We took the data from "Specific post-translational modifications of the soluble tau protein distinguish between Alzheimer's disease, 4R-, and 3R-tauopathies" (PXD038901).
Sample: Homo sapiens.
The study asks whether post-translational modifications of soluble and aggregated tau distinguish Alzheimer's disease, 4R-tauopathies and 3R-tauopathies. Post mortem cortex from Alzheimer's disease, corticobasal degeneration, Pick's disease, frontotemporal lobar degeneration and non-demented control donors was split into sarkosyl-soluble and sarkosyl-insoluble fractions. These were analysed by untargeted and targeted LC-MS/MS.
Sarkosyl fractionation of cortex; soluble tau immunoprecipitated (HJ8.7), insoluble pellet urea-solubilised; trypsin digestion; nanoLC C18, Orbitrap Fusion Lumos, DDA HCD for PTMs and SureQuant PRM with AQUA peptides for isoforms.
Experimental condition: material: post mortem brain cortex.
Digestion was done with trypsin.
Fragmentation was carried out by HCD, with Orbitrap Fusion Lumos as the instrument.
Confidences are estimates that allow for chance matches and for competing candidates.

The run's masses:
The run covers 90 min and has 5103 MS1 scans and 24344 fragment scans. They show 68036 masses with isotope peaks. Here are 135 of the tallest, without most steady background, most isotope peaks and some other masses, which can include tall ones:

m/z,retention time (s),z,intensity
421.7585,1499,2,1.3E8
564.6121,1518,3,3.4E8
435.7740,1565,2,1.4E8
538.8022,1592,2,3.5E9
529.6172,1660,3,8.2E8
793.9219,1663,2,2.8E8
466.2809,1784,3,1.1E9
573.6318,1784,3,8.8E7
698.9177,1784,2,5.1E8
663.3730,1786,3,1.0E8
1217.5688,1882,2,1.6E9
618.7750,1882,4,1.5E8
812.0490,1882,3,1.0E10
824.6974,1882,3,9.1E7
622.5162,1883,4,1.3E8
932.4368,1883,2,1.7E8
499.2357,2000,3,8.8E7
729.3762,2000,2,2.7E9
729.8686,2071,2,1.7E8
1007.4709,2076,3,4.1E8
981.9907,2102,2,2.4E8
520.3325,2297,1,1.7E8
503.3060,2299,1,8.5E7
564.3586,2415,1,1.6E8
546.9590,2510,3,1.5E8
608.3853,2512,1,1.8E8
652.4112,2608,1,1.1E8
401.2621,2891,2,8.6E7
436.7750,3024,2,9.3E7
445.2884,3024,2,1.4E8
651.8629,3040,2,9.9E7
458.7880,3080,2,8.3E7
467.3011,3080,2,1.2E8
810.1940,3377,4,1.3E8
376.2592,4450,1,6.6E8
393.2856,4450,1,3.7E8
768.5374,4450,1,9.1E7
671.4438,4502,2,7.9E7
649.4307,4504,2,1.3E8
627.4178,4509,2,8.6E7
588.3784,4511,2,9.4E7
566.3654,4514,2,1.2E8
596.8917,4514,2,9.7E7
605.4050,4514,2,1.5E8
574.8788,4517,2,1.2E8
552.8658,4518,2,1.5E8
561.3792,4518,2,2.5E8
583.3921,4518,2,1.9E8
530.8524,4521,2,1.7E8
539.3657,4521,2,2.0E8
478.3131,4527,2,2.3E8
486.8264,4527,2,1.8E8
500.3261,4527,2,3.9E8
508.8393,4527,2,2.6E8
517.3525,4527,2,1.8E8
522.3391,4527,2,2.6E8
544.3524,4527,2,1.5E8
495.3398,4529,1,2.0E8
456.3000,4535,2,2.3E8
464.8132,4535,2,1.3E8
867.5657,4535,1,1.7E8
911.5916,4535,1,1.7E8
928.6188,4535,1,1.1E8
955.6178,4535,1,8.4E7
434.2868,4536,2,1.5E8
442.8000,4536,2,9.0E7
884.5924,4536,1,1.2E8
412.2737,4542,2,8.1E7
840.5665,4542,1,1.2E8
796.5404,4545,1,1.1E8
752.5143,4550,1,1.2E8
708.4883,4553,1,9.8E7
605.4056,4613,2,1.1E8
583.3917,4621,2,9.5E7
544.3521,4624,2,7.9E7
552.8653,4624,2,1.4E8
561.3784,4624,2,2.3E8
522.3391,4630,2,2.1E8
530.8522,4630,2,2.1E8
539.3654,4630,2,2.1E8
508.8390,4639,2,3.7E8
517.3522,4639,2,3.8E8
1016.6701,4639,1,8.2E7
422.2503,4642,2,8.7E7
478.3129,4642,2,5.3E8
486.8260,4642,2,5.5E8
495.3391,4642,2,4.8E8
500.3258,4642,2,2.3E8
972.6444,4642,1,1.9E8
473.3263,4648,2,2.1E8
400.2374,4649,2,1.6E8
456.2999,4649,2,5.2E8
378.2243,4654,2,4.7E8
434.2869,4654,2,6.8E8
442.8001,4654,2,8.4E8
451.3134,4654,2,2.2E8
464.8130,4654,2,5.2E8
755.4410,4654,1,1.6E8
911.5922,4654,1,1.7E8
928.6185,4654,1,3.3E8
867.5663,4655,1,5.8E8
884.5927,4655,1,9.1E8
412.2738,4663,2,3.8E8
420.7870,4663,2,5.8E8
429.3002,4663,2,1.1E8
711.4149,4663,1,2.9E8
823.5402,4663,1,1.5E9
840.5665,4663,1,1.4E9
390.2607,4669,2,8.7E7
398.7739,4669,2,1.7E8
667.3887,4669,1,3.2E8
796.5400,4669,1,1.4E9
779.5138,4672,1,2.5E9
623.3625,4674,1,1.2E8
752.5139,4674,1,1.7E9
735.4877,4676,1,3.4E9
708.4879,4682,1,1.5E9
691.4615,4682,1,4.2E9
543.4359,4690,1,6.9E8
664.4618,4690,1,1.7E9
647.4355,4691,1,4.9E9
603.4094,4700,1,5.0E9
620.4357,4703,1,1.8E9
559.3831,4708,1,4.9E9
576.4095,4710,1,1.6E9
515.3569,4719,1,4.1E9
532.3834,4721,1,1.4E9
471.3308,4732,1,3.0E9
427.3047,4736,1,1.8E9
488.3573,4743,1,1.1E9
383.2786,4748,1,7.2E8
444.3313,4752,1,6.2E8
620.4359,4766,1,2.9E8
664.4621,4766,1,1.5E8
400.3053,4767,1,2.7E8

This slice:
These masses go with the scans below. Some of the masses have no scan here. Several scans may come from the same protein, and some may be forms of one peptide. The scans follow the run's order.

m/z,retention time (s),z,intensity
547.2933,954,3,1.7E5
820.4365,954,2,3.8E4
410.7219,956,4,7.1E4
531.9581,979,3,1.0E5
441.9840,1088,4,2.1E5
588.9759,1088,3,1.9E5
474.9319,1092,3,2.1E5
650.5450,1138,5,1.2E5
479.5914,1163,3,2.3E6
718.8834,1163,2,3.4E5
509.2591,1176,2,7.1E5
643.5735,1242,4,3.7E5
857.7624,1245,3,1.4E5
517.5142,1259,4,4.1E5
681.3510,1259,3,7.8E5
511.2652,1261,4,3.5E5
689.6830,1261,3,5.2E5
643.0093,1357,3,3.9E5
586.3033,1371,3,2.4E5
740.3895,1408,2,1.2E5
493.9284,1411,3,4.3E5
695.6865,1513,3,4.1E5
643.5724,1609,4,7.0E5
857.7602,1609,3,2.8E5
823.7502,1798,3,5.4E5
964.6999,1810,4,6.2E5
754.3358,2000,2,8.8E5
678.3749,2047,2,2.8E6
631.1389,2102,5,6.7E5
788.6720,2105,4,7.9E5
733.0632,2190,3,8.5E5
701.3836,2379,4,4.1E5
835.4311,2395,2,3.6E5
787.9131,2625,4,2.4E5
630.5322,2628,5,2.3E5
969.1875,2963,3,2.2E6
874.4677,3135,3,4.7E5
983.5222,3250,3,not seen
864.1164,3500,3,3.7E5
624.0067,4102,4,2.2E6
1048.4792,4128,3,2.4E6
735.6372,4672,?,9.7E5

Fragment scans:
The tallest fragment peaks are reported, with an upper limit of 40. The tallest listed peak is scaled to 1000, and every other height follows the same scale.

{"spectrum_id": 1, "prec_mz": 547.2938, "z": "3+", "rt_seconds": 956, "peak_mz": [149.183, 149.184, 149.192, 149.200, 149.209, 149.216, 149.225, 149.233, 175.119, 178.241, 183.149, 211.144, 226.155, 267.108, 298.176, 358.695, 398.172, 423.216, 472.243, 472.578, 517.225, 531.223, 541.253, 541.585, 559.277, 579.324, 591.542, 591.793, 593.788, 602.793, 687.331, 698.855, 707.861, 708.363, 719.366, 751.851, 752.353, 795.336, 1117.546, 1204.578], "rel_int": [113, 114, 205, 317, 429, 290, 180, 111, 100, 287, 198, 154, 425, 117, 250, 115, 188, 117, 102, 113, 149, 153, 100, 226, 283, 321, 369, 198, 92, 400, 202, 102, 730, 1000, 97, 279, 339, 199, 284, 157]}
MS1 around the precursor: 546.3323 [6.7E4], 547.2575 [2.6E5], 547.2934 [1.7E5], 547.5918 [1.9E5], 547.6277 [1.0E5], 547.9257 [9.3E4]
Peak identities:
y1 +R: 175.119
y6: 719.366
y10: 1117.546
y10^2+: 559.277
y11 +S: 1204.578
y11^2+: 602.793
y13^2+ +PL: 707.861
y13^3+: 472.243
b2 +PK: 226.155
y11-H2O^2+: 593.788
y13-H2O^2+: 698.855
int PLS: 298.176
y13^3+ iso1: 472.578
y13^2+ iso1: 708.363
Putative IDs:
1. PKPLSPTAEESAKER (prob. 0.85)
Protein: Protein bassoon (BSN, Q9UPA5)

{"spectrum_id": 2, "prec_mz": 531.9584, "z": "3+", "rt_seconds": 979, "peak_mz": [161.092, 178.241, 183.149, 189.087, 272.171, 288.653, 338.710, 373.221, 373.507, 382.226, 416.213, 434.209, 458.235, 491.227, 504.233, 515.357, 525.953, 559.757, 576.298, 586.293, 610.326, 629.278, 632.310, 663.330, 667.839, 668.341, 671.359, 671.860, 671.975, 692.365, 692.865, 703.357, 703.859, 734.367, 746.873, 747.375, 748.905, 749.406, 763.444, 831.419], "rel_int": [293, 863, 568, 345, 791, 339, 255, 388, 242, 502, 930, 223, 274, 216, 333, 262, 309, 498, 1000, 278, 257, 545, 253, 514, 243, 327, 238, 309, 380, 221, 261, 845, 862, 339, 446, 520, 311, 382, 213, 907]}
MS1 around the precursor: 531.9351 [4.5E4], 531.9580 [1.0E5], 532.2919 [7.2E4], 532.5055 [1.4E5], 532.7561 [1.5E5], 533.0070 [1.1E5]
Peak identities:
y6: 576.298
y6^2+: 288.653
y7 +S: 663.330
y8 +A: 734.367
y9 +P: 831.419
y9^2+: 416.213
y14^2+: 692.365
y15^2+ +L: 748.905
b6^2+: 338.710
b7 +S: 763.444
b7^2+: 382.226
b7-H2O^2+: 373.221
b14-H2O^2+: 671.860
a2: 183.149
precursor-H2O^3+: 525.953
y14^2+ iso1: 692.865
y15^2+ iso1: 749.406
Putative IDs:
1. PLKLHSSPASPSSASK (prob. 0.90)
Protein: Protein bassoon (BSN, Q9UPA5)

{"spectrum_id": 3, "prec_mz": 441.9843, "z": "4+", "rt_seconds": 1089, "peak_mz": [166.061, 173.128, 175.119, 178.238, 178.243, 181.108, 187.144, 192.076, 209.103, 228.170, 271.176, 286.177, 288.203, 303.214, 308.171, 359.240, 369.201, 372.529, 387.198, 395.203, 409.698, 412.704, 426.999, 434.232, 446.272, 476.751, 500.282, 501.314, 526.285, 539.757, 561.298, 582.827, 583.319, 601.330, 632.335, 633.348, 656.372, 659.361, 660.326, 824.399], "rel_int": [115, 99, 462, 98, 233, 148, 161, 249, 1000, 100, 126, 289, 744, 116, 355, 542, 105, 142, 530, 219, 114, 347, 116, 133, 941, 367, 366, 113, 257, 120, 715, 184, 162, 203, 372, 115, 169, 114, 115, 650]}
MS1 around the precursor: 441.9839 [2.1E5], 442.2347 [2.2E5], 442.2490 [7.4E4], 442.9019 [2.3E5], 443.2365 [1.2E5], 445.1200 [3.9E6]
Peak identities:
y1 +R: 175.119
y2 +L: 288.203
y3 +A: 359.240
y4 +S: 446.272
y5 +D: 561.298
y6 +A: 632.335
b2 +AH: 209.103
b3 +V: 308.171
b4 +S: 395.203
b12^2+: 660.326
y2-NH3: 271.176
b8-H2O^2+: 434.232
a2: 181.108
Putative IDs:
1. AHVSPQKHFTADSALR (prob. 0.99)
Protein: Protein bassoon (BSN, Q9UPA5)

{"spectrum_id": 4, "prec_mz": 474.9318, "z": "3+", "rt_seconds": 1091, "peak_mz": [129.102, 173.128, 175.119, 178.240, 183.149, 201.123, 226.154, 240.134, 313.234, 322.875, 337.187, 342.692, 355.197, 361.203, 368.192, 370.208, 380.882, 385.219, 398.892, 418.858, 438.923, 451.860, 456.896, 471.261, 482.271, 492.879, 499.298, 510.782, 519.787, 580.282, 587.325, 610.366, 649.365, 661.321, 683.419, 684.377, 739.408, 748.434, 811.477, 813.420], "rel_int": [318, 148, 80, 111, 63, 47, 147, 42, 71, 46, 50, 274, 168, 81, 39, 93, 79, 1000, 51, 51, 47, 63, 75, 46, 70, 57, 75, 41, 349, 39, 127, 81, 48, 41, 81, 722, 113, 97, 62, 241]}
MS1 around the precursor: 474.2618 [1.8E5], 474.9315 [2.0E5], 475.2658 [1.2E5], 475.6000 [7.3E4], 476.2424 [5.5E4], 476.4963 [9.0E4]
Peak identities:
y1 +R: 175.119
y5: 587.325
y6 +P: 684.377
y6^2+: 342.692
y7 +E: 813.420
y8^2+ +K: 471.261
y9^2+ +P: 519.787
b3 +RLD: 385.219
b4 +P: 482.271
b5 +K: 610.366
b6 +E: 739.408
b6^2+: 370.208
y9-H2O^2+: 510.782
b3-NH3: 368.192
b6-H2O^2+: 361.203
int PK: 226.154
int PKE-H2O: 337.187
int PKE: 355.197
Putative IDs:
1. RLDPKEPLGNQR (prob. 0.99)
Protein: Protein bassoon (BSN, Q9UPA5)

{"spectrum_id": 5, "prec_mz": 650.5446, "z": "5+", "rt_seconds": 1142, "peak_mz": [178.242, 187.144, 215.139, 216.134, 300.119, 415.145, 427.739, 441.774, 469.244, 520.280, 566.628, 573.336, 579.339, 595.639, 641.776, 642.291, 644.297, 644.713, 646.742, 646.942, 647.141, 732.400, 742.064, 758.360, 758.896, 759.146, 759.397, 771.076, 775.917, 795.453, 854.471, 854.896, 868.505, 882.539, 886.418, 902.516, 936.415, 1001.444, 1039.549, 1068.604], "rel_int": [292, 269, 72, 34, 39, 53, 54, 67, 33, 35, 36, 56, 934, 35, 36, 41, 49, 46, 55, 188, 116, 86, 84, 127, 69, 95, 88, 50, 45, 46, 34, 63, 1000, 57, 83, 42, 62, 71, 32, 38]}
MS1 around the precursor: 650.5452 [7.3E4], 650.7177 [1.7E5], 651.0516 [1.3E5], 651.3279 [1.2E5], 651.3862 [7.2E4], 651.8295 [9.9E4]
Peak identities:
y5: 644.297
y9: 1039.549
y9^2+: 520.280
y13^2+: 732.400
y14^2+ +S: 775.917
y21^3+: 742.064
y22^3+ +S: 771.076
b2 +SK: 216.134
b8^2+: 469.244
b16^3+: 566.628
b17^3+ +S: 595.639
precursor-H2O^5+: 646.742
precursor-NH3^5+: 646.942
precursor-NH3^5+ iso1: 647.141
Putative IDs:
1. SKSQQQLHSPALSPAHSPAKQPLGKPDQER isolated at M+1 (prob. 0.90)
Protein: Protein bassoon (BSN, Q9UPA5)

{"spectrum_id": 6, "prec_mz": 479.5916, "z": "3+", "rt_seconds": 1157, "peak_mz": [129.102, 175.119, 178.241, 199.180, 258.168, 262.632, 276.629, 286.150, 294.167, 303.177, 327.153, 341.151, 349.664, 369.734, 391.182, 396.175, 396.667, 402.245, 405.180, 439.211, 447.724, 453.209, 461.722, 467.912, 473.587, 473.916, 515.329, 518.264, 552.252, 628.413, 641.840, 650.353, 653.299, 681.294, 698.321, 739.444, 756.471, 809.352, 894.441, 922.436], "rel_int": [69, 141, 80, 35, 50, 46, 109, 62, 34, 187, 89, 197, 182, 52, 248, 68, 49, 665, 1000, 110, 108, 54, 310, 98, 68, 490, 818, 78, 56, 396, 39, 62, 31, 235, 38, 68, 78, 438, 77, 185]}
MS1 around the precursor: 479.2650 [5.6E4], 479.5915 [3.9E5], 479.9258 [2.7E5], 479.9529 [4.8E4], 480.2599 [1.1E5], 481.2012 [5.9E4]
Peak identities:
y1 +R: 175.119
y2 +Q: 303.177
y3 +V: 402.245
y4 +L: 515.329
y4^2+: 258.168
y5 +L: 628.413
y6 +Q: 756.471
y10^2+: 650.353
b2 +HR: 294.167
b4 +EE: 552.252
b4^2+: 276.629
b5 +E: 681.294
b5^2+: 341.151
b6 +Q: 809.352
b6^2+: 405.180
b7 +L: 922.436
b7^2+: 461.722
b8^2+ +L: 518.264
y2-NH3: 286.150
y6-NH3: 739.444
y10-NH3^2+: 641.840
b6-H2O^2+: 396.175
b6-NH3^2+: 396.667
b7-NH3^2+: 453.209
a5: 653.299
a7: 894.441
precursor-H2O^3+: 473.587
precursor-NH3^3+: 473.916
Putative IDs:
1. HREEEQLLVQR (prob. 0.99)
Protein: Protein bassoon (BSN, Q9UPA5)

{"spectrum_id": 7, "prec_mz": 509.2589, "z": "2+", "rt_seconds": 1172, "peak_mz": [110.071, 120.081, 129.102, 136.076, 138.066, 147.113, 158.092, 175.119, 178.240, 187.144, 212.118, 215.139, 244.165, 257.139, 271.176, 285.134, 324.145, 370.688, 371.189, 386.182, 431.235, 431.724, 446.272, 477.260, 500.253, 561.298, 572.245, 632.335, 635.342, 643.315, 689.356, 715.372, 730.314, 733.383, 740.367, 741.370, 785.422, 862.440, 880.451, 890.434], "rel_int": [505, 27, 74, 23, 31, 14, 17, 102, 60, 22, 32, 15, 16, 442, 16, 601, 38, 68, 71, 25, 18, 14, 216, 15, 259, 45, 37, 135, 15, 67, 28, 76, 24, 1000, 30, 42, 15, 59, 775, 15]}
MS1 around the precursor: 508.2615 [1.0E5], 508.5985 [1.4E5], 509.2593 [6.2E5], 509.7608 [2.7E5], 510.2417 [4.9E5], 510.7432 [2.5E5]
Compared with scan 3, the neutral mass is about 747.40 Da lighter. Shared peaks include that scan's y1, y4, y5 and y6.
Peak identities:
y1 +R: 175.119
y4 +SAL: 446.272
y5 +D: 561.298
y6 +A: 632.335
y7 +T: 733.383
y8 +F: 880.451
b2 +HF: 285.134
b3 +T: 386.182
b5 +AD: 572.245
b7 +SA: 730.314
y1-NH3: 158.092
y2-NH3: 271.176
y7-H2O: 715.372
y8-H2O: 862.440
y8-H2O^2+: 431.724
a2: 257.139
precursor-H2O^2+: 500.253
imm(H): 110.071
imm(F): 120.081
Putative IDs:
1. HFTADSALR (prob. 0.99)
Protein: Protein bassoon (BSN, Q9UPA5)

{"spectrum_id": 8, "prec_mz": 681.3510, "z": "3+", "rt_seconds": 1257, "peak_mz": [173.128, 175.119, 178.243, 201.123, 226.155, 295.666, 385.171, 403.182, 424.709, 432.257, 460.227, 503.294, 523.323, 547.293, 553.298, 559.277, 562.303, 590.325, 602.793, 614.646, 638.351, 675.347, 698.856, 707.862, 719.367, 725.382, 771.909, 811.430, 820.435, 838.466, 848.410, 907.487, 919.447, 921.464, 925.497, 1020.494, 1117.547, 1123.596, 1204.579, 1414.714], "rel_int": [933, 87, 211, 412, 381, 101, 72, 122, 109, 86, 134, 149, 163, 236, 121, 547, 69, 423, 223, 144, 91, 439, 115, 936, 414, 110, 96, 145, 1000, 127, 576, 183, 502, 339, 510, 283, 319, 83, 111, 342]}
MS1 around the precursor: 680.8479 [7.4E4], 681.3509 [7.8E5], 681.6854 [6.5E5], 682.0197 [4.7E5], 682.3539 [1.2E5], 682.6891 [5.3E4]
Compared with scan 1, this peptide measures about 402.17 Da heavier. Shared peaks include that scan's y1, y6, y10, y10^2+, y11, y11^2+ and y13^2+.
Peak identities:
y1 +R: 175.119
y3 +KE: 432.257
y4 +A: 503.294
y5 +S: 590.325
y5^2+: 295.666
y6 +E: 719.367
y7 +E: 848.410
y7^2+: 424.709
y8 +A: 919.447
y8^2+: 460.227
y9 +T: 1020.494
y10 +P: 1117.547
y10^2+: 559.277
y11 +S: 1204.579
y11^2+: 602.793
y13 +PL: 1414.714
y13^2+: 707.862
y14^2+ +K: 771.909
y15^2+ +P: 820.435
y17^2+ +SD: 921.464
y17^3+: 614.646
b2 +SL: 201.123
b4 +SD: 403.182
b7 +PKP: 725.382
b8 +L: 838.466
b9 +S: 925.497
b11 +PT: 1123.596
b11^2+: 562.303
y13-H2O^2+: 698.856
y15-H2O^2+: 811.430
b4-H2O: 385.171
b9-H2O: 907.487
b11-H2O^2+: 553.298
a2: 173.128
precursor-H2O^3+: 675.347
int PK: 226.155
int PKPLS: 523.323
Putative IDs:
1. SLSDPKPLSPTAEESAKER (prob. 0.99)
Protein: Protein bassoon (BSN, Q9UPA5)

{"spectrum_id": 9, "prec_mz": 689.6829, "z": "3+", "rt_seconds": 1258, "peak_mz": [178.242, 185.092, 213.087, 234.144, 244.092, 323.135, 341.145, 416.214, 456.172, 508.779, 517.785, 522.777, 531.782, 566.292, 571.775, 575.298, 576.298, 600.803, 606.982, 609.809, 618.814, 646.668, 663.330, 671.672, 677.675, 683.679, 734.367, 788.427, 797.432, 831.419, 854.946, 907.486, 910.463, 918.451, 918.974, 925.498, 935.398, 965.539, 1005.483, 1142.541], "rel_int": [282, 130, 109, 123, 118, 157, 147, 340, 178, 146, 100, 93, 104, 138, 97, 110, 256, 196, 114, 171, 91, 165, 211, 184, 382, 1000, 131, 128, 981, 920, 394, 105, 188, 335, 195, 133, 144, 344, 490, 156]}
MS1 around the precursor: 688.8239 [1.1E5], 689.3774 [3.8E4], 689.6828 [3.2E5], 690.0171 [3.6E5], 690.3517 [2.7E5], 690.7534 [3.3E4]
Against scan 2, the neutral mass is about 473.17 Da heavier. Recurring here: that scan's y6, y7, y8, y9 and y9^2+. Moved by the same mass, divided by the ion's charge: scan 2's b6^2+ to 575.298 (b10^2+ here), b7^2+ to 618.814 (b11^2+ here).
Peak identities:
y2 +SK: 234.144
y6: 576.298
y7 +S: 663.330
y8 +A: 734.367
y9 +P: 831.419
y9^2+: 416.214
y10 +S: 918.451
y11 +S: 1005.483
y12 +H: 1142.541
y12^2+: 571.775
y16^2+: 797.432
y17^2+ +D: 854.946
y18^2+ +Q: 918.974
y19^3+ +T: 646.668
b8: 925.498
b9^2+ +H: 531.782
b10^2+ +S: 575.298
b11^2+ +S: 618.814
y16-H2O^2+: 788.427
y18-NH3^2+: 910.463
b2-H2O: 213.087
b3-H2O: 341.145
b4-H2O: 456.172
b8-H2O: 907.486
b9-H2O^2+: 522.777
b10-H2O^2+: 566.292
b11-H2O^2+: 609.809
precursor-H2O^3+: 683.679
int SP: 185.092
int QD: 244.092
Putative IDs:
1. ETQDPLKLHSSPASPSSASK (prob. 0.99)
Protein: Protein bassoon (BSN, Q9UPA5)

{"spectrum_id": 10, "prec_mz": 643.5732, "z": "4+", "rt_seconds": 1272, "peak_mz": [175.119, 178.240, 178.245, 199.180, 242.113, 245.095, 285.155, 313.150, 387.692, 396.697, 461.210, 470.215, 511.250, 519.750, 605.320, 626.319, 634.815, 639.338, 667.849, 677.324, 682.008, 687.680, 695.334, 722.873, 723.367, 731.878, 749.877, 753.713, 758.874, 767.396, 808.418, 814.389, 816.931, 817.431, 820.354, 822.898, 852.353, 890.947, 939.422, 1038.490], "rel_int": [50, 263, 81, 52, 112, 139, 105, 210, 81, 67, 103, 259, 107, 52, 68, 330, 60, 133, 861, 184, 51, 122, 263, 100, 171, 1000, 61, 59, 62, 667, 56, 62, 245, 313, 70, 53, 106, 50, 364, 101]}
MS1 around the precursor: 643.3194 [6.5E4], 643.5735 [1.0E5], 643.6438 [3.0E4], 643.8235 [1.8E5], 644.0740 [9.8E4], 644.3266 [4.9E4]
Peak identities:
y1 +R: 175.119
y11^2+: 639.338
y12^2+ +G: 667.849
y13^2+ +Q: 731.878
y14^2+ +A: 767.396
y15^2+ +V: 816.931
y17^3+ +PM[Oxidation]: 626.319
y19^3+ +PS: 687.680
y21^3+ +PT: 753.713
b3 +SPG: 242.113
b4 +A: 313.150
b6 +PT: 511.250
b8 +PS: 695.334
b10 +PM[Oxidation]: 939.422
b11 +V: 1038.490
y13-H2O^2+: 722.873
y13-NH3^2+: 723.367
y15-NH3^2+: 808.418
b8-H2O: 677.324
a4: 285.155
int PM[Oxidation]: 245.095
y15^2+ iso1: 817.431
Putative IDs:
1. SPGAPTPSPM[Oxidation]VAQGTQTPHRPSTPR (prob. 0.90)
Protein: Protein bassoon (BSN, Q9UPA5)

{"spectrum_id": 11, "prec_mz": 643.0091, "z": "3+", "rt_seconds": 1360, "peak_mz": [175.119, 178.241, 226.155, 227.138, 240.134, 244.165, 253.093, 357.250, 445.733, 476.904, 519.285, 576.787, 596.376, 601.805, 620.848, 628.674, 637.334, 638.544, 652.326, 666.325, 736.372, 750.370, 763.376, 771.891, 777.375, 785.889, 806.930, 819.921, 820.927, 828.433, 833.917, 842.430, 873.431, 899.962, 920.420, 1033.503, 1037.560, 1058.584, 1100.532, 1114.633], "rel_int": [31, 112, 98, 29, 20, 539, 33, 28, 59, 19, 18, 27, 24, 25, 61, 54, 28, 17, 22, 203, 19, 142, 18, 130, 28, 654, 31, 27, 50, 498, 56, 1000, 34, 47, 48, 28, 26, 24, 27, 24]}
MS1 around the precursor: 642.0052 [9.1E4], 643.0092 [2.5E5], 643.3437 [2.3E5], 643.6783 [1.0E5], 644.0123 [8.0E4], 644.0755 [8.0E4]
Peak identities: -
Putative IDs: unidentified

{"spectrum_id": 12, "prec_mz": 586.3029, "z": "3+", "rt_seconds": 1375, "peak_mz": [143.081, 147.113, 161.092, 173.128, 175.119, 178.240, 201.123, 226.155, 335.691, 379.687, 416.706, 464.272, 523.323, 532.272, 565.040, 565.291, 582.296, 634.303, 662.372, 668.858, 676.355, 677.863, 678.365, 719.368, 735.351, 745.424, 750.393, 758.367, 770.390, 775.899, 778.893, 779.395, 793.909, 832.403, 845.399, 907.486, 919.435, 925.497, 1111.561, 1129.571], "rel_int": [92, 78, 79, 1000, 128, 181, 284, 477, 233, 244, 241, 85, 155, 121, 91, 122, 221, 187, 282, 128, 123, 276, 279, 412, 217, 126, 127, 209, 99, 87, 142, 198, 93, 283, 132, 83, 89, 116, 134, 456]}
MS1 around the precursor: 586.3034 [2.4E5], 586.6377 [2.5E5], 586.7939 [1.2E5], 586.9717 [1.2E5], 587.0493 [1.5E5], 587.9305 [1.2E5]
Against scan 8, this peptide measures about 285.14 Da lighter. Shared peaks include that scan's b2 and b9. Moved by the same mass, divided by the ion's charge: scan 8's y3 to 147.113 (y1 here), y8 to 634.303 (y6 here), y9 to 735.351 (y7 here), y10 to 832.403 (y8 here), y10^2+ to 416.706 (y8^2+ here).
Peak identities:
y1 +K: 147.113
y6: 634.303
y7 +T: 735.351
y8 +P: 832.403
y8^2+: 416.706
y9 +S: 919.435
y11 +PL: 1129.571
y11^2+: 565.291
y13^2+ +PK: 677.863
y15^2+ +SD: 778.893
b2 +SL: 201.123
b9: 925.497
y11-H2O: 1111.561
y13-H2O^2+: 668.858
b9-H2O: 907.486
a2: 173.128
int PK: 226.155
int PKPLS: 523.323
y13^2+ iso1: 678.365
y15^2+ iso1: 779.395
Putative IDs:
1. SLSDPKPLSPTAEESAK (prob. 0.99)
Protein: Protein bassoon (BSN, Q9UPA5)

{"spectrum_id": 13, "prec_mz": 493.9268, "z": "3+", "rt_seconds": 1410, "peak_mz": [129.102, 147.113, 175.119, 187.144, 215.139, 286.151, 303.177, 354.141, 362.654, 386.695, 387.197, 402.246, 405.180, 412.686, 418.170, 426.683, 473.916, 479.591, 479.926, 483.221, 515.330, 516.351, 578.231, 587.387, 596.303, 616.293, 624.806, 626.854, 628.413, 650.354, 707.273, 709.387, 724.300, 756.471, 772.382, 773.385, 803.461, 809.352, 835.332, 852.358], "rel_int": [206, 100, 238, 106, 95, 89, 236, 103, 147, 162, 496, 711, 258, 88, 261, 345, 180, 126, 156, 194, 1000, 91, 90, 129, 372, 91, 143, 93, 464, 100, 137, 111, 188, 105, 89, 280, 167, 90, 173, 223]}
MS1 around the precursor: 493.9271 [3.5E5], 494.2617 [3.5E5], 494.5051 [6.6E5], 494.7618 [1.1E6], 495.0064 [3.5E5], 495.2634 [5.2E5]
Compared with scan 6, the neutral mass is about 43.01 Da heavier. Shared peaks include that scan's y1, y2, y3, y4, y5, y6 and y10^2+. Moved by the same mass, divided by the ion's charge: scan 6's b5 to 724.300, b5^2+ to 362.654, b6 to 852.358, b6^2+ to 426.683, b7^2+ to 483.221.
Peak identities:
y1 +R: 175.119
y2 +Q: 303.177
y3 +V: 402.246
y4 +L: 515.330
y5 +L: 628.413
y6 +Q: 756.471
y10^2+: 650.354
b5: 724.300
b5^2+: 362.654
b6 +Q: 852.358
b6^2+: 426.683
b7^2+ +L: 483.221
y2-NH3: 286.151
b4-NH3: 578.231
b5-NH3: 707.273
b5-NH3^2+: 354.141
b6-NH3: 835.332
b6-NH3^2+: 418.170
Putative IDs:
1. [Carbamyl]-HREEEQLLVQR (prob. 0.85)
Protein: Protein bassoon (BSN, Q9UPA5)

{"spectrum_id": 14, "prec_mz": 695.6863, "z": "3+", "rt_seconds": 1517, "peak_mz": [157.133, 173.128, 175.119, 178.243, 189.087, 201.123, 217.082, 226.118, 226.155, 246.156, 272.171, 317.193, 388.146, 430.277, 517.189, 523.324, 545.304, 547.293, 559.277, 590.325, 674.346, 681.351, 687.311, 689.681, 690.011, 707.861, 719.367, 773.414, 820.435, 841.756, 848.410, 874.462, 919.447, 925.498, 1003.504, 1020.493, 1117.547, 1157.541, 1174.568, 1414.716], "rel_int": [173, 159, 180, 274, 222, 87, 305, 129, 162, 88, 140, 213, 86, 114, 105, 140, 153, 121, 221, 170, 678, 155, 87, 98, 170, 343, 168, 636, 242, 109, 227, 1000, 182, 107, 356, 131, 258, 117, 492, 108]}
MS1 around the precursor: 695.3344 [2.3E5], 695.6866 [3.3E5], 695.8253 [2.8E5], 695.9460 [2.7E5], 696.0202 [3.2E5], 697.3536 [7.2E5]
Against scan 8, this peptide measures about 43.01 Da heavier. The peaks in common include scan 8's y7, y8, y9, y10, y10^2+, y13, y13^2+ and y15^2+.
Peak identities:
y1 +R: 175.119
y5: 590.325
y6 +E: 719.367
y7 +E: 848.410
y8 +A: 919.447
y9 +T: 1020.493
y10 +P: 1117.547
y10^2+: 559.277
y13 +PLS: 1414.716
y13^2+: 707.861
y15^2+ +PK: 820.435
b2-H2O: 226.118
precursor-H2O^3+: 689.681
precursor-NH3^3+: 690.011
int PKPLS: 523.324
Putative IDs:
1. [Carbamyl]-SLSDPKPLSPTAEESAKER (prob. 0.80)
Protein: Protein bassoon (BSN, Q9UPA5), if the peptide is right

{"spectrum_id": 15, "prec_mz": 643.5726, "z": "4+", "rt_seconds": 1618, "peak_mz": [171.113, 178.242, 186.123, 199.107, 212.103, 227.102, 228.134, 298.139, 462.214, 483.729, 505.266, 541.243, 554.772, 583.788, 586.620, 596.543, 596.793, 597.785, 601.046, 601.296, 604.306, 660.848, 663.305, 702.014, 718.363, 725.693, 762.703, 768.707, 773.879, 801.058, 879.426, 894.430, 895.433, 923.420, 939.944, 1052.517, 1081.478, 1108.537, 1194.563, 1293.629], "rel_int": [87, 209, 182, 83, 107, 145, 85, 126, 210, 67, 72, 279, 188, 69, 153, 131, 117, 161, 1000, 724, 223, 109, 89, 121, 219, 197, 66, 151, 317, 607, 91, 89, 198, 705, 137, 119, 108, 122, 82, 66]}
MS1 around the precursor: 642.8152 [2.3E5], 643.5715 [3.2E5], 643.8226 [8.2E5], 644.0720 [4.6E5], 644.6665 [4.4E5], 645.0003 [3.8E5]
Peak identities:
y6: 663.305
y8 +PY: 923.420
y8^2+: 462.214
y10 +GK: 1108.537
y10^2+: 554.772
y11^2+ +V: 604.306
y12^2+ +L: 660.848
y13^2+ +D: 718.363
y18^2+: 939.944
y20^2+ +PK: 1052.517
y20^3+: 702.014
y21^3+ +A: 725.693
y22^3+ +E: 768.707
y23^3+ +P: 801.058
y23^4+: 601.046
b2 +AV: 171.113
y14-H2O^2+: 773.879
int KG: 186.123
int PE-CO: 199.107
int PE: 227.102
int PEA: 298.139
y23^4+ iso1: 601.296
Putative IDs:
1. AVPEAPKGGEAEDLVGKPYSQDASR (prob. 0.90)
Protein: Protein bassoon (BSN, Q9UPA5)

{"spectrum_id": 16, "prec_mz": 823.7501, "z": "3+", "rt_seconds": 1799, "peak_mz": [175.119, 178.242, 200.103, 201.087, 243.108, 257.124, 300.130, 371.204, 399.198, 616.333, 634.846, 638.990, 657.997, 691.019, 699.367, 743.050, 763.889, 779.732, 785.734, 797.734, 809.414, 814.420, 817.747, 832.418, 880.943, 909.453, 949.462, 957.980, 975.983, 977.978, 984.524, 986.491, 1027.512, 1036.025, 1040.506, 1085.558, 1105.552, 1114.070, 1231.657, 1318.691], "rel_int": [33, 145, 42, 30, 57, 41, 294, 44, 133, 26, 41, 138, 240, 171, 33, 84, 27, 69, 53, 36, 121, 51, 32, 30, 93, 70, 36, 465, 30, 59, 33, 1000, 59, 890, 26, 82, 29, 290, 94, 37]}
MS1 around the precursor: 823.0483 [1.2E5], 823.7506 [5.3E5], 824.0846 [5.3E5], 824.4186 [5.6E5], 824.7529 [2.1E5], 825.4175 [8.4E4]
Peak identities:
y1 +R: 175.119
y9: 984.524
y11^2+ +QR: 634.846
y12^2+ +E: 699.367
y13^2+ +E: 763.889
y14^2+ +H: 832.418
y15^2+ +P: 880.943
y16^2+ +G: 909.453
y17^2+ +P: 957.980
y18^2+ +G: 986.491
y19^2+ +V: 1036.025
y20^2+ +V: 1085.558
y21^2+ +G: 1114.070
y21^3+: 743.050
y22^3+ +Q: 785.734
b2 +[Carbamyl]-AQ: 243.108
b3 +G: 300.130
b4 +V: 399.198
y17-NH3^2+: 949.462
y18-NH3^2+: 977.978
y19-NH3^2+: 1027.512
y21-NH3^2+: 1105.552
a4: 371.204
precursor-H2O^3+: 817.747
Putative IDs:
1. [Carbamyl]-AQGVVGPGPHEEQRPYPQGLPGR (prob. 0.85)
Protein: Protein bassoon (BSN, Q9UPA5)

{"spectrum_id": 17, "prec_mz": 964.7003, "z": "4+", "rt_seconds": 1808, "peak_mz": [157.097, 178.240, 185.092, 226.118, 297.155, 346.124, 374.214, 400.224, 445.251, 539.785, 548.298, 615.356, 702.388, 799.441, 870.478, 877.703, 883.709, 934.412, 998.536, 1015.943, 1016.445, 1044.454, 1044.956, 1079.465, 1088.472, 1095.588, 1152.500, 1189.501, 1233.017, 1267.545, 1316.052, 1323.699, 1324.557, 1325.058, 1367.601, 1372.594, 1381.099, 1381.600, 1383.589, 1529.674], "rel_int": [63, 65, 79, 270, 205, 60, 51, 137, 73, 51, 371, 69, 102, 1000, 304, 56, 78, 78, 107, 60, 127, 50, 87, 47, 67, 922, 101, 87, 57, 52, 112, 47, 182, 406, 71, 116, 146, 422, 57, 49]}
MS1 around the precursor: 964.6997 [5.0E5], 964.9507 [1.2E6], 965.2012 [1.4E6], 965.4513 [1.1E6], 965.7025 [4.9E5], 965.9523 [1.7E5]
Peak identities:
y4: 374.214
y5 +A: 445.251
y7 +GL: 615.356
y8 +S: 702.388
y9 +P: 799.441
y9^2+: 400.224
y10 +A: 870.478
y11 +Q: 998.536
y12 +P: 1095.588
y12^2+: 548.298
y14 +DL: 1323.699
b2 +SP: 185.092
b14: 1383.589
b19^2+: 934.412
b20^2+ +Y: 1015.943
b21^2+ +G: 1044.454
b26^2+: 1324.557
b27^2+ +L: 1381.099
y12-NH3^2+: 539.785
b22-NH3^2+: 1079.465
b26-NH3^2+: 1316.052
b27-NH3^2+: 1372.594
a2: 157.097
int PQ: 226.118
int PQA: 297.155
int TED: 346.124
b20^2+ iso1: 1016.445
b21^2+ iso1: 1044.956
b26^2+ iso1: 1325.058
b27^2+ iso1: 1381.600
Putative IDs:
1. SPSPSSTAHSYGHSPTTANYGSQTEDLPQAPSGLAAAGR (prob. 0.90)
Protein: Protein bassoon (BSN, Q9UPA5)

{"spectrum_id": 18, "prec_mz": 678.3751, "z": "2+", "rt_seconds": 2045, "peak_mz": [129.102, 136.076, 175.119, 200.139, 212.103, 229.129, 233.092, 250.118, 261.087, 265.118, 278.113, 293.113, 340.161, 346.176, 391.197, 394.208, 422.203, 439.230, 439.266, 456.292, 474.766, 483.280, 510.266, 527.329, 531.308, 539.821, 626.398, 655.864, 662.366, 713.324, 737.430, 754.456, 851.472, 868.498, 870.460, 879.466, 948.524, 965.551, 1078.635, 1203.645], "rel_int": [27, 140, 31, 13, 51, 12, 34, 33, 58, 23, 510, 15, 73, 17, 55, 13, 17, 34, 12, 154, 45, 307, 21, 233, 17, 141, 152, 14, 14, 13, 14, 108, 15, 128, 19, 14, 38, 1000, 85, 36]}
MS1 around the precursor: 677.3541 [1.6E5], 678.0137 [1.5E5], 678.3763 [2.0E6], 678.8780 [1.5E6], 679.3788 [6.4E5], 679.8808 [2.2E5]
Peak identities:
y1 +R: 175.119
y4 +PLA: 456.292
y5 +A: 527.329
y6 +V: 626.398
y7 +Q: 754.456
y8 +N: 868.498
y9 +P: 965.551
y9^2+: 483.280
y10 +L: 1078.635
y10^2+: 539.821
b2 +YN: 278.113
b3 +L: 391.197
y2-NH3: 229.129
y4-NH3: 439.266
y7-NH3: 737.430
y8-NH3: 851.472
y9-NH3: 948.524
y9-NH3^2+: 474.766
y10-NH3^2+: 531.308
b2-NH3: 261.087
b6-NH3: 713.324
a2: 250.118
int PN: 212.103
int PNQ: 340.161
int NLPN: 439.230
int PNQVA: 510.266
imm(Y): 136.076
Putative IDs:
1. YNLPNQVAPLAR (prob. 0.99)
Protein: Protein bassoon (BSN, Q9UPA5)

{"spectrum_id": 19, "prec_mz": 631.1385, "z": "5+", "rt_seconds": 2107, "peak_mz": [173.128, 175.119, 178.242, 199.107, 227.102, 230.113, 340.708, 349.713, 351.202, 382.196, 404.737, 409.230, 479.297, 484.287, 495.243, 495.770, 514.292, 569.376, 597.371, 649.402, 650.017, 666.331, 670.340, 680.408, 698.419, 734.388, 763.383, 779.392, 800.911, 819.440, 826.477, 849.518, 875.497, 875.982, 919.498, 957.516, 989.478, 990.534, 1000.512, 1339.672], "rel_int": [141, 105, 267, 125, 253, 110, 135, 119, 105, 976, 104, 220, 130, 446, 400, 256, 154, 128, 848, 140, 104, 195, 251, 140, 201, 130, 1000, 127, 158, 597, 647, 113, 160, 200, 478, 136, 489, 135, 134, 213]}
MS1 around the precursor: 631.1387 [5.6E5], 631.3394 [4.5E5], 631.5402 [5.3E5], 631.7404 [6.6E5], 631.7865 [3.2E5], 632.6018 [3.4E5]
Peak identities:
y1 +R: 175.119
y3 +PH: 409.230
y6 +GAE: 666.331
y7 +P: 763.383
y7^2+: 382.196
y9 +PE: 989.478
y9^2+: 495.243
y13: 1339.672
y13^2+: 670.340
y14^2+ +K: 734.388
y16^2+ +GL: 819.440
y17^2+ +I: 875.982
y18^2+ +S: 919.498
b4: 484.287
b5 +I: 597.371
b6 +T: 698.419
b6^2+: 349.713
b7 +Q: 826.477
b8 +M: 957.516
b6-H2O: 680.408
b6-H2O^2+: 340.708
b7-H2O^2+: 404.737
a5: 569.376
int PE-CO: 199.107
int PE: 227.102
int TQ: 230.113
int PGPV: 351.202
Putative IDs:
1. RDVLITQMGTAQSIGLKPGPVPEPGAEPHR (prob. 0.99)
Protein: Protein bassoon (BSN, Q9UPA5)

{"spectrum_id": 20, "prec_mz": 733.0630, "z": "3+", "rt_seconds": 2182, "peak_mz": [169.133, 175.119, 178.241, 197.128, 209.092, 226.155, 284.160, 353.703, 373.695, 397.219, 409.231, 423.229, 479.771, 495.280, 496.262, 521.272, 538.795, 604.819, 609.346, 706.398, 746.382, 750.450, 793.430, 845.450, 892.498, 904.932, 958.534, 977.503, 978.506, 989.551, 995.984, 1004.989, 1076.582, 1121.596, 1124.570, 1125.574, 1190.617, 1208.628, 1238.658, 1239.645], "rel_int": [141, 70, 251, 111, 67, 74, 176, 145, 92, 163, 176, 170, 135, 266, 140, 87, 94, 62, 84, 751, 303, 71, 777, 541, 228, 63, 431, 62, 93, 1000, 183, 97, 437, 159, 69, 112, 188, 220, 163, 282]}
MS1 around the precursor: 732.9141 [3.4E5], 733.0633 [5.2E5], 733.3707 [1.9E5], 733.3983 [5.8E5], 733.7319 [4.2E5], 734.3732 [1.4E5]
Peak identities:
y1 +R: 175.119
y3 +PH: 409.231
y4 +S: 496.262
y5 +L: 609.346
y6 +P: 706.398
y6^2+: 353.703
y7 +S: 793.430
y7^2+: 397.219
y8 +V: 892.498
y9 +P: 989.551
y9^2+: 495.280
y10 +S: 1076.582
y10^2+: 538.795
y11 +Y: 1239.645
b2 +[Gln->pyro-Glu]-QP: 209.092
b5 +PKS: 521.272
b7 +PQ: 746.382
b7^2+: 373.695
b8 +V: 845.450
b8^2+: 423.229
b9 +L: 958.534
b9^2+: 479.771
b10 +Y: 1121.596
b11 +S: 1208.628
b11^2+: 604.819
b11-H2O: 1190.617
int PV-CO: 169.133
int PV: 197.128
int PK: 226.155
int SPV: 284.160
Putative IDs:
1. [Gln->pyro-Glu]-QPPKSPQVLYSPVSPLSPHR (prob. 0.99)
Protein: Protein bassoon (BSN, Q9UPA5)

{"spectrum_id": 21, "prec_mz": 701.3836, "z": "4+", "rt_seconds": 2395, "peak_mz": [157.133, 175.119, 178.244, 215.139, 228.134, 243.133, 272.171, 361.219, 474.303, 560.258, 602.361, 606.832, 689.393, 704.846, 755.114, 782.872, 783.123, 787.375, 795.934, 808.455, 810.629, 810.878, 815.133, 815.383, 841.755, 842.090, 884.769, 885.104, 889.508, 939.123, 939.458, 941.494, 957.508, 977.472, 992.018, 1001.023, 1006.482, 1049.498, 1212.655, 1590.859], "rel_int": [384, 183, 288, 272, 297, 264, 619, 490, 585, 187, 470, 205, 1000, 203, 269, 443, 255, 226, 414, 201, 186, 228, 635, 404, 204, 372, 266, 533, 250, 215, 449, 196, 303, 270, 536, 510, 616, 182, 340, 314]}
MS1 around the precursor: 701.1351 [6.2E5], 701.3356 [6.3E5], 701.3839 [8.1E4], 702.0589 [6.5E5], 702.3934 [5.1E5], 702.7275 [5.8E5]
Peak identities:
y1 +R: 175.119
y3 +VS: 361.219
y4 +L: 474.303
y5 +Q: 602.361
y6 +S: 689.393
y8 +SL: 889.508
y11 +PPE: 1212.655
y11^2+: 606.832
y17^2+: 941.494
b7: 808.455
b14: 1590.859
b14^2+: 795.934
b17^2+ +PPE: 957.508
b18^2+ +S: 1001.023
b18-H2O^2+: 992.018
int LE-CO: 215.139
int LE: 243.133
Putative IDs:
1. KKPDPLEIGYQAHLPPESLSQLVSR (prob. 0.90)
Protein: Protein bassoon (BSN, Q9UPA5)

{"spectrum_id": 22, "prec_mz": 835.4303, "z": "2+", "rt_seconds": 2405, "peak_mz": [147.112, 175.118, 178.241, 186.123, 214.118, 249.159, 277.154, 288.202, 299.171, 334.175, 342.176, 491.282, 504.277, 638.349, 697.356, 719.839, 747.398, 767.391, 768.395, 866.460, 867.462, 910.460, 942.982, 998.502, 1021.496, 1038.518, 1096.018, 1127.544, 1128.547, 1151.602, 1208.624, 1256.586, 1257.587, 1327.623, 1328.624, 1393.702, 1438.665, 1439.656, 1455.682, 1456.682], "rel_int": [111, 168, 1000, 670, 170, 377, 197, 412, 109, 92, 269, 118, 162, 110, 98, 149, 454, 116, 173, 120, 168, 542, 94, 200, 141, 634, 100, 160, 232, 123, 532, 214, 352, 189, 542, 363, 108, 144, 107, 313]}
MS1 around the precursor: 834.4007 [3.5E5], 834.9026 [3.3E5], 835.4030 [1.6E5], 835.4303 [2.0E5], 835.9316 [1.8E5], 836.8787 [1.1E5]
Peak identities:
y1 +R: 175.118
y2 +L: 288.202
y4 +TD: 504.277
y7 +GSV: 747.398
y8 +Y: 910.460
y9 +Q: 1038.518
y10 +L: 1151.602
y11 +G: 1208.624
y13 +GQ: 1393.702
y13^2+: 697.356
b2 +YL: 277.154
b3 +G: 334.175
y9-NH3: 1021.496
a2: 249.159
int LGQ: 299.171
Putative IDs:
1. YLGQGLQYGSVTDLR (prob. 0.99)
Protein: Protein bassoon (BSN, Q9UPA5)
Likely interfering peptide: NVQAEEMVEFSSGLK, 2+, precursor 834.40. Ions: y1 147.112, b2 214.118, b3 342.176, y5 491.282, y6 638.349, y7 767.391, y8 866.460

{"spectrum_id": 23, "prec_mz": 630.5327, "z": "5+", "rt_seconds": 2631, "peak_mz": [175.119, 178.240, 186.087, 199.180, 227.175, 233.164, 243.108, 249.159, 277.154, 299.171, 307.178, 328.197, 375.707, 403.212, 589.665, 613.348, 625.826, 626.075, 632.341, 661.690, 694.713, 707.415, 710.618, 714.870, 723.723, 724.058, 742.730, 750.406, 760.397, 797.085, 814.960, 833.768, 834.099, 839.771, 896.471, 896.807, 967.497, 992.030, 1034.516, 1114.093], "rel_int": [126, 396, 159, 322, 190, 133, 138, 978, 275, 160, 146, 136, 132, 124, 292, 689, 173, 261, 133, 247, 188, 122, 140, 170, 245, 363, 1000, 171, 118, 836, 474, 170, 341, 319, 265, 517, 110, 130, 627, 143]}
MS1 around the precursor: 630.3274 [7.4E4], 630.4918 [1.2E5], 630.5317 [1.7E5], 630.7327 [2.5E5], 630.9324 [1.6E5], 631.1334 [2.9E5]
Peak identities:
y1 +R: 175.119
y3 +PM: 403.212
y5 +PL: 613.348
y5^2+: 307.178
y6 +H: 750.406
y6^2+: 375.707
y15^3+: 589.665
y17^2+ +TD: 992.030
y17^3+: 661.690
y18^3+ +V: 694.713
y19^3+ +S: 723.723
y20^3+ +G: 742.730
y21^3+ +Y: 797.085
y22^3+ +Q: 839.771
y24^3+ +GL: 896.471
b2 +YL: 277.154
b6: 632.341
b7 +Q: 760.397
a2: 249.159
int GQ: 186.087
int LL-CO: 199.180
int LL: 227.175
int GQG: 243.108
int LGQ: 299.171
y19^3+ iso1: 724.058
y24^3+ iso1: 896.807
Putative IDs:
1. YLGQGLQYGSVTDLRHPTDLLAHPLPMR (prob. 0.90)
Protein: Protein bassoon (BSN, Q9UPA5)

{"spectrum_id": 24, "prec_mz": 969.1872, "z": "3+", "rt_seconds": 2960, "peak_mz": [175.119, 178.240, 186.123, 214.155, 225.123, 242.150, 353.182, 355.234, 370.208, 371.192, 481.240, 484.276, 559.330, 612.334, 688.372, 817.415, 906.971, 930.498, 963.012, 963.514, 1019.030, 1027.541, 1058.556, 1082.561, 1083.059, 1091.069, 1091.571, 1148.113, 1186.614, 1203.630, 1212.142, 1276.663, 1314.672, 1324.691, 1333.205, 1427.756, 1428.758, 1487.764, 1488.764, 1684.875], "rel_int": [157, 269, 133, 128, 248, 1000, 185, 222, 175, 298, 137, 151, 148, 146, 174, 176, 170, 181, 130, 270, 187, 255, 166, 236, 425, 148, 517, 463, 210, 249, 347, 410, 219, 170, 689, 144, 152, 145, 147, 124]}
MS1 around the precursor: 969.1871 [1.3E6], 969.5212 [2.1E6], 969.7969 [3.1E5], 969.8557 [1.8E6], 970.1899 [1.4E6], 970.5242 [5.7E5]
Peak identities:
y1 +R: 175.119
y4 +QKQ: 559.330
y5 +E: 688.372
y6 +E: 817.415
y7 +L: 930.498
y8 +Q: 1058.556
y9 +Q: 1186.614
y10 +Q: 1314.672
y11 +L: 1427.756
y15^2+: 963.012
y17^2+ +QQ: 1091.069
b2 +LQ: 242.150
b3 +L: 355.234
b4 +E: 484.276
b5 +Q: 612.334
y17-NH3^2+: 1082.561
b2-NH3: 225.123
a2: 214.155
precursor-NH3^3+: 963.514
int QLE-H2O: 353.182
int QIQ: 370.208
int QLE: 371.192
y17-NH3^2+ iso1: 1083.059
y11 iso1: 1428.758
Putative IDs:
1. LQLEQIQQLQQQLQQQLEEQKQR (prob. 0.99)
Protein: Protein bassoon (BSN, Q9UPA5)

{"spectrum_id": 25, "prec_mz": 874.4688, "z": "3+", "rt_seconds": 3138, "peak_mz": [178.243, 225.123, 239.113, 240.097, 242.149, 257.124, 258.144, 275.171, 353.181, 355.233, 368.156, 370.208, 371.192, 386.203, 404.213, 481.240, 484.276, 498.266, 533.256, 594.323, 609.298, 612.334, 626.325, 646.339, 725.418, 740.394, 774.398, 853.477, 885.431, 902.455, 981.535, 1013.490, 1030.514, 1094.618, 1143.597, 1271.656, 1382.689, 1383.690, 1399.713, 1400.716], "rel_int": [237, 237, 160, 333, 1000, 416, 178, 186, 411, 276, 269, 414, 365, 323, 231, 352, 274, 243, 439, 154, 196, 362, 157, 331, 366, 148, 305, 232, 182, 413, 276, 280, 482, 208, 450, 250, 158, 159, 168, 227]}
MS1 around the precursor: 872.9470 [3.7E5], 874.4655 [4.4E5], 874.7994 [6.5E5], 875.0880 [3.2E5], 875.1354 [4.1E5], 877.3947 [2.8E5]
Against scan 24, this peptide measures about 284.16 Da lighter. The peaks in common include scan 24's b2, b3, b4 and b5. Moved by the same mass: that scan's y4 to 275.171 (y2 here), y5 to 404.213 (y3 here), y6 to 533.256 (y4 here), y7 to 646.339 (y5 here), y8 to 774.398 (y6 here).
Peak identities:
y2 +QK: 275.171
y3 +E: 404.213
y4 +E: 533.256
y5 +L: 646.339
y6 +Q: 774.398
y7 +Q: 902.455
y8 +Q: 1030.514
y9 +L: 1143.597
y10 +Q: 1271.656
y11 +Q: 1399.713
b2 +LQ: 242.149
b3 +L: 355.233
b4 +E: 484.276
b5 +Q: 612.334
b6 +I: 725.418
b7 +Q: 853.477
b8 +Q: 981.535
b9 +L: 1094.618
y2-NH3: 258.144
y3-H2O: 386.203
y7-NH3: 885.431
y8-NH3: 1013.490
y11-NH3: 1382.689
b2-NH3: 225.123
b5-H2O: 594.323
int QQ: 257.124
int QLE-H2O: 353.181
int QIQ: 370.208
int QLE: 371.192
int QIQQ: 498.266
y11-NH3 iso1: 1383.690
y11 iso1: 1400.716
Putative IDs:
1. LQLEQIQQLQQQLQQQLEEQK (prob. 0.99)
Protein: Protein bassoon (BSN, Q9UPA5)

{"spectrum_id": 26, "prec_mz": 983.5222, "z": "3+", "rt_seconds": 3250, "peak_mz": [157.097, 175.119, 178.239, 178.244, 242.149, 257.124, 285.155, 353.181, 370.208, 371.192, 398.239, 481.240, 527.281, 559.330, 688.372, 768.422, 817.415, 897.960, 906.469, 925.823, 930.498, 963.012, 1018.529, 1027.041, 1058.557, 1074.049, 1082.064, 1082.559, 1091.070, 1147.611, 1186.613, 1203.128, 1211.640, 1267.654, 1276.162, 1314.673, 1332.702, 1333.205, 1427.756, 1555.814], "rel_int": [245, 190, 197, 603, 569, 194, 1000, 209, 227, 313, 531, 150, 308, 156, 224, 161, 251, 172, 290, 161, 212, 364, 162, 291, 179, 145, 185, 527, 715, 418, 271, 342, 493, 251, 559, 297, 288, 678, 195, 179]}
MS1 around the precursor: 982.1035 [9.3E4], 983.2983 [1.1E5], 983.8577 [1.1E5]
Relative to scan 24, the neutral mass is about 43.01 Da heavier. The peaks in common include scan 24's y6, y7, y8, y9, y10, y11, y15^2+ and y17^2+. Shifted by that mass: scan 24's b2 to 285.155, b3 to 398.239, b4 to 527.281.
Peak identities:
y1 +R: 175.119
y4 +QKQ: 559.330
y5 +E: 688.372
y6 +E: 817.415
y7 +L: 930.498
y8 +Q: 1058.557
y9 +Q: 1186.613
y10 +Q: 1314.673
y11 +L: 1427.756
y12 +Q: 1555.814
y14^2+ +QQ: 906.469
y15^2+ +L: 963.012
y16^2+ +Q: 1027.041
y17^2+ +Q: 1091.070
y18^2+ +I: 1147.611
y19^2+ +Q: 1211.640
y20^2+ +E: 1276.162
y21^2+ +L: 1332.702
b1 +[Carbamyl]-L: 157.097
b2 +Q: 285.155
b3 +L: 398.239
b4 +E: 527.281
b6 +QI: 768.422
y14-NH3^2+: 897.960
y16-NH3^2+: 1018.529
y17-H2O^2+: 1082.064
y17-NH3^2+: 1082.559
y19-NH3^2+: 1203.128
y20-NH3^2+: 1267.654
int QL: 242.149
int QQ: 257.124
int QLE-H2O: 353.181
int QIQ: 370.208
int QLE: 371.192
y21^2+ iso1: 1333.205
Putative IDs:
1. [Carbamyl]-LQLEQIQQLQQQLQQQLEEQKQR (prob. 0.85)
Protein: Protein bassoon (BSN, Q9UPA5)

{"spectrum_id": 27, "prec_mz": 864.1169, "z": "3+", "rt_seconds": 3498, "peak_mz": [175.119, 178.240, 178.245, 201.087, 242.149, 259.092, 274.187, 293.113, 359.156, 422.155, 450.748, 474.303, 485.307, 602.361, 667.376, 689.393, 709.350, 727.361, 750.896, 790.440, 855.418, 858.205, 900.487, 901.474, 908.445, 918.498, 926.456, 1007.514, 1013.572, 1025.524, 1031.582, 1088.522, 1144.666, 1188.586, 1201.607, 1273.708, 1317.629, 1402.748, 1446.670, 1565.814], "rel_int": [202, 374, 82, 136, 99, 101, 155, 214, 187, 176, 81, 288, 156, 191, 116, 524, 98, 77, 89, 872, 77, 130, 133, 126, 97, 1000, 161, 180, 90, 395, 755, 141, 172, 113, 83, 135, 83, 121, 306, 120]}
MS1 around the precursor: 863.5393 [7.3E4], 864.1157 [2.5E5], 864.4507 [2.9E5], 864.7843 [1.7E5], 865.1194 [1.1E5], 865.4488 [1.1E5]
Peak identities:
y1 +R: 175.119
y2 +V: 274.187
y4 +SI: 474.303
y5 +Q: 602.361
y6 +S: 689.393
y7 +T: 790.440
y8 +Q: 918.498
y9 +L: 1031.582
y10 +I: 1144.666
y11 +E: 1273.708
y12 +E: 1402.748
y13 +Y: 1565.814
b2 +AE: 201.087
b4 +GT: 359.156
b8: 727.361
b10 +GA: 855.418
b11 +A: 926.456
b12 +V: 1025.524
b13 +Y: 1188.586
b14 +E: 1317.629
b15 +E: 1446.670
y8-H2O: 900.487
y8-NH3: 901.474
y8-H2O^2+: 450.748
y9-H2O: 1013.572
b8-H2O: 709.350
b11-H2O: 908.445
b12-H2O: 1007.514
int LQ: 242.149
int EE: 259.092
int YE: 293.113
int YEE: 422.155
Putative IDs:
1. AEGTPASLGAAVYEEILQTSQSIVR (prob. 0.99)
Protein: Protein bassoon (BSN, Q9UPA5)

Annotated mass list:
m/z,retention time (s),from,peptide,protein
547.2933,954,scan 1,PKPLSPTAEESAKER,BSN
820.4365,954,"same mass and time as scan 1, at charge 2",PKPLSPTAEESAKER,BSN
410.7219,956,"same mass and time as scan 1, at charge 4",PKPLSPTAEESAKER,BSN
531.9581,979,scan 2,PLKLHSSPASPSSASK,BSN
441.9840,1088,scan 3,AHVSPQKHFTADSALR,BSN
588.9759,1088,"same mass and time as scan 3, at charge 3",AHVSPQKHFTADSALR,BSN
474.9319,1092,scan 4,RLDPKEPLGNQR,BSN
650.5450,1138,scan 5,SKSQQQLHSPALSPAHSPAKQPLGKPDQER isolated at M+1,BSN
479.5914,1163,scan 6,HREEEQLLVQR,BSN
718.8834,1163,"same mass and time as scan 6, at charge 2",HREEEQLLVQR,BSN
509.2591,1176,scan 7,HFTADSALR,BSN
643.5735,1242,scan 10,SPGAPTPSPM[Oxidation]VAQGTQTPHRPSTPR,BSN
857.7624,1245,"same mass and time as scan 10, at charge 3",SPGAPTPSPM[Oxidation]VAQGTQTPHRPSTPR,BSN
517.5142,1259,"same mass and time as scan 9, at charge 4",ETQDPLKLHSSPASPSSASK,BSN
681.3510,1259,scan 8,SLSDPKPLSPTAEESAKER,BSN
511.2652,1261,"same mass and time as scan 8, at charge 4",SLSDPKPLSPTAEESAKER,BSN
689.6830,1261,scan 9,ETQDPLKLHSSPASPSSASK,BSN
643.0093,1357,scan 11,unlabelled,-
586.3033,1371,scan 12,SLSDPKPLSPTAEESAK,BSN
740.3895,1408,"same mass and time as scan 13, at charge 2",[Carbamyl]-HREEEQLLVQR,BSN
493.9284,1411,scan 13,[Carbamyl]-HREEEQLLVQR,BSN
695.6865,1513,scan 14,[Carbamyl]-SLSDPKPLSPTAEESAKER (uncertain),"BSN, if the peptide is right"
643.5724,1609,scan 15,AVPEAPKGGEAEDLVGKPYSQDASR,BSN
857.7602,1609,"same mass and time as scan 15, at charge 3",AVPEAPKGGEAEDLVGKPYSQDASR,BSN
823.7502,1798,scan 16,[Carbamyl]-AQGVVGPGPHEEQRPYPQGLPGR,BSN
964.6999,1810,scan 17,SPSPSSTAHSYGHSPTTANYGSQTEDLPQAPSGLAAAGR,BSN
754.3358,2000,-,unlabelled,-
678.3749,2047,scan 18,YNLPNQVAPLAR,BSN
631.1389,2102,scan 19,RDVLITQMGTAQSIGLKPGPVPEPGAEPHR,BSN
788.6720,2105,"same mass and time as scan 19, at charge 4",RDVLITQMGTAQSIGLKPGPVPEPGAEPHR,BSN
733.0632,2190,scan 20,[Gln->pyro-Glu]-QPPKSPQVLYSPVSPLSPHR,BSN
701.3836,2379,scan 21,KKPDPLEIGYQAHLPPESLSQLVSR,BSN
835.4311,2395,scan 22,YLGQGLQYGSVTDLR,BSN
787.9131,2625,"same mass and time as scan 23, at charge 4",YLGQGLQYGSVTDLRHPTDLLAHPLPMR,BSN
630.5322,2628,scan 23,YLGQGLQYGSVTDLRHPTDLLAHPLPMR,BSN
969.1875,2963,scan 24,LQLEQIQQLQQQLQQQLEEQKQR,BSN
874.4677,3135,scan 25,LQLEQIQQLQQQLQQQLEEQK,BSN
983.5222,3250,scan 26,[Carbamyl]-LQLEQIQQLQQQLQQQLEEQKQR,BSN
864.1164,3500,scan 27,AEGTPASLGAAVYEEILQTSQSIVR,BSN
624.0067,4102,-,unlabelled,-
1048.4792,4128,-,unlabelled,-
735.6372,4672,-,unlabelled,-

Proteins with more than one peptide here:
- Scans 1, 2, 3, 4, 5, 6, 7, 8, 9, 10, 12, 13, 15, 16, 17, 18, 19, 20, 21, 22, 23, 24, 25, 26 and 27: 23 peptides of Protein bassoon (BSN, Q9UPA5). These scans cover residues 79-90, 236-265, 651-675, 1245-1269, 1349-1368, 1409-1447, 1520-1544, 1802-1843, 1957-1979, 2032-2059, 2404-2414, 2450-2472, 2761-2805, 2820-2835 and 2849-2867 of its 3926 residues. Scan 14 may belong here too.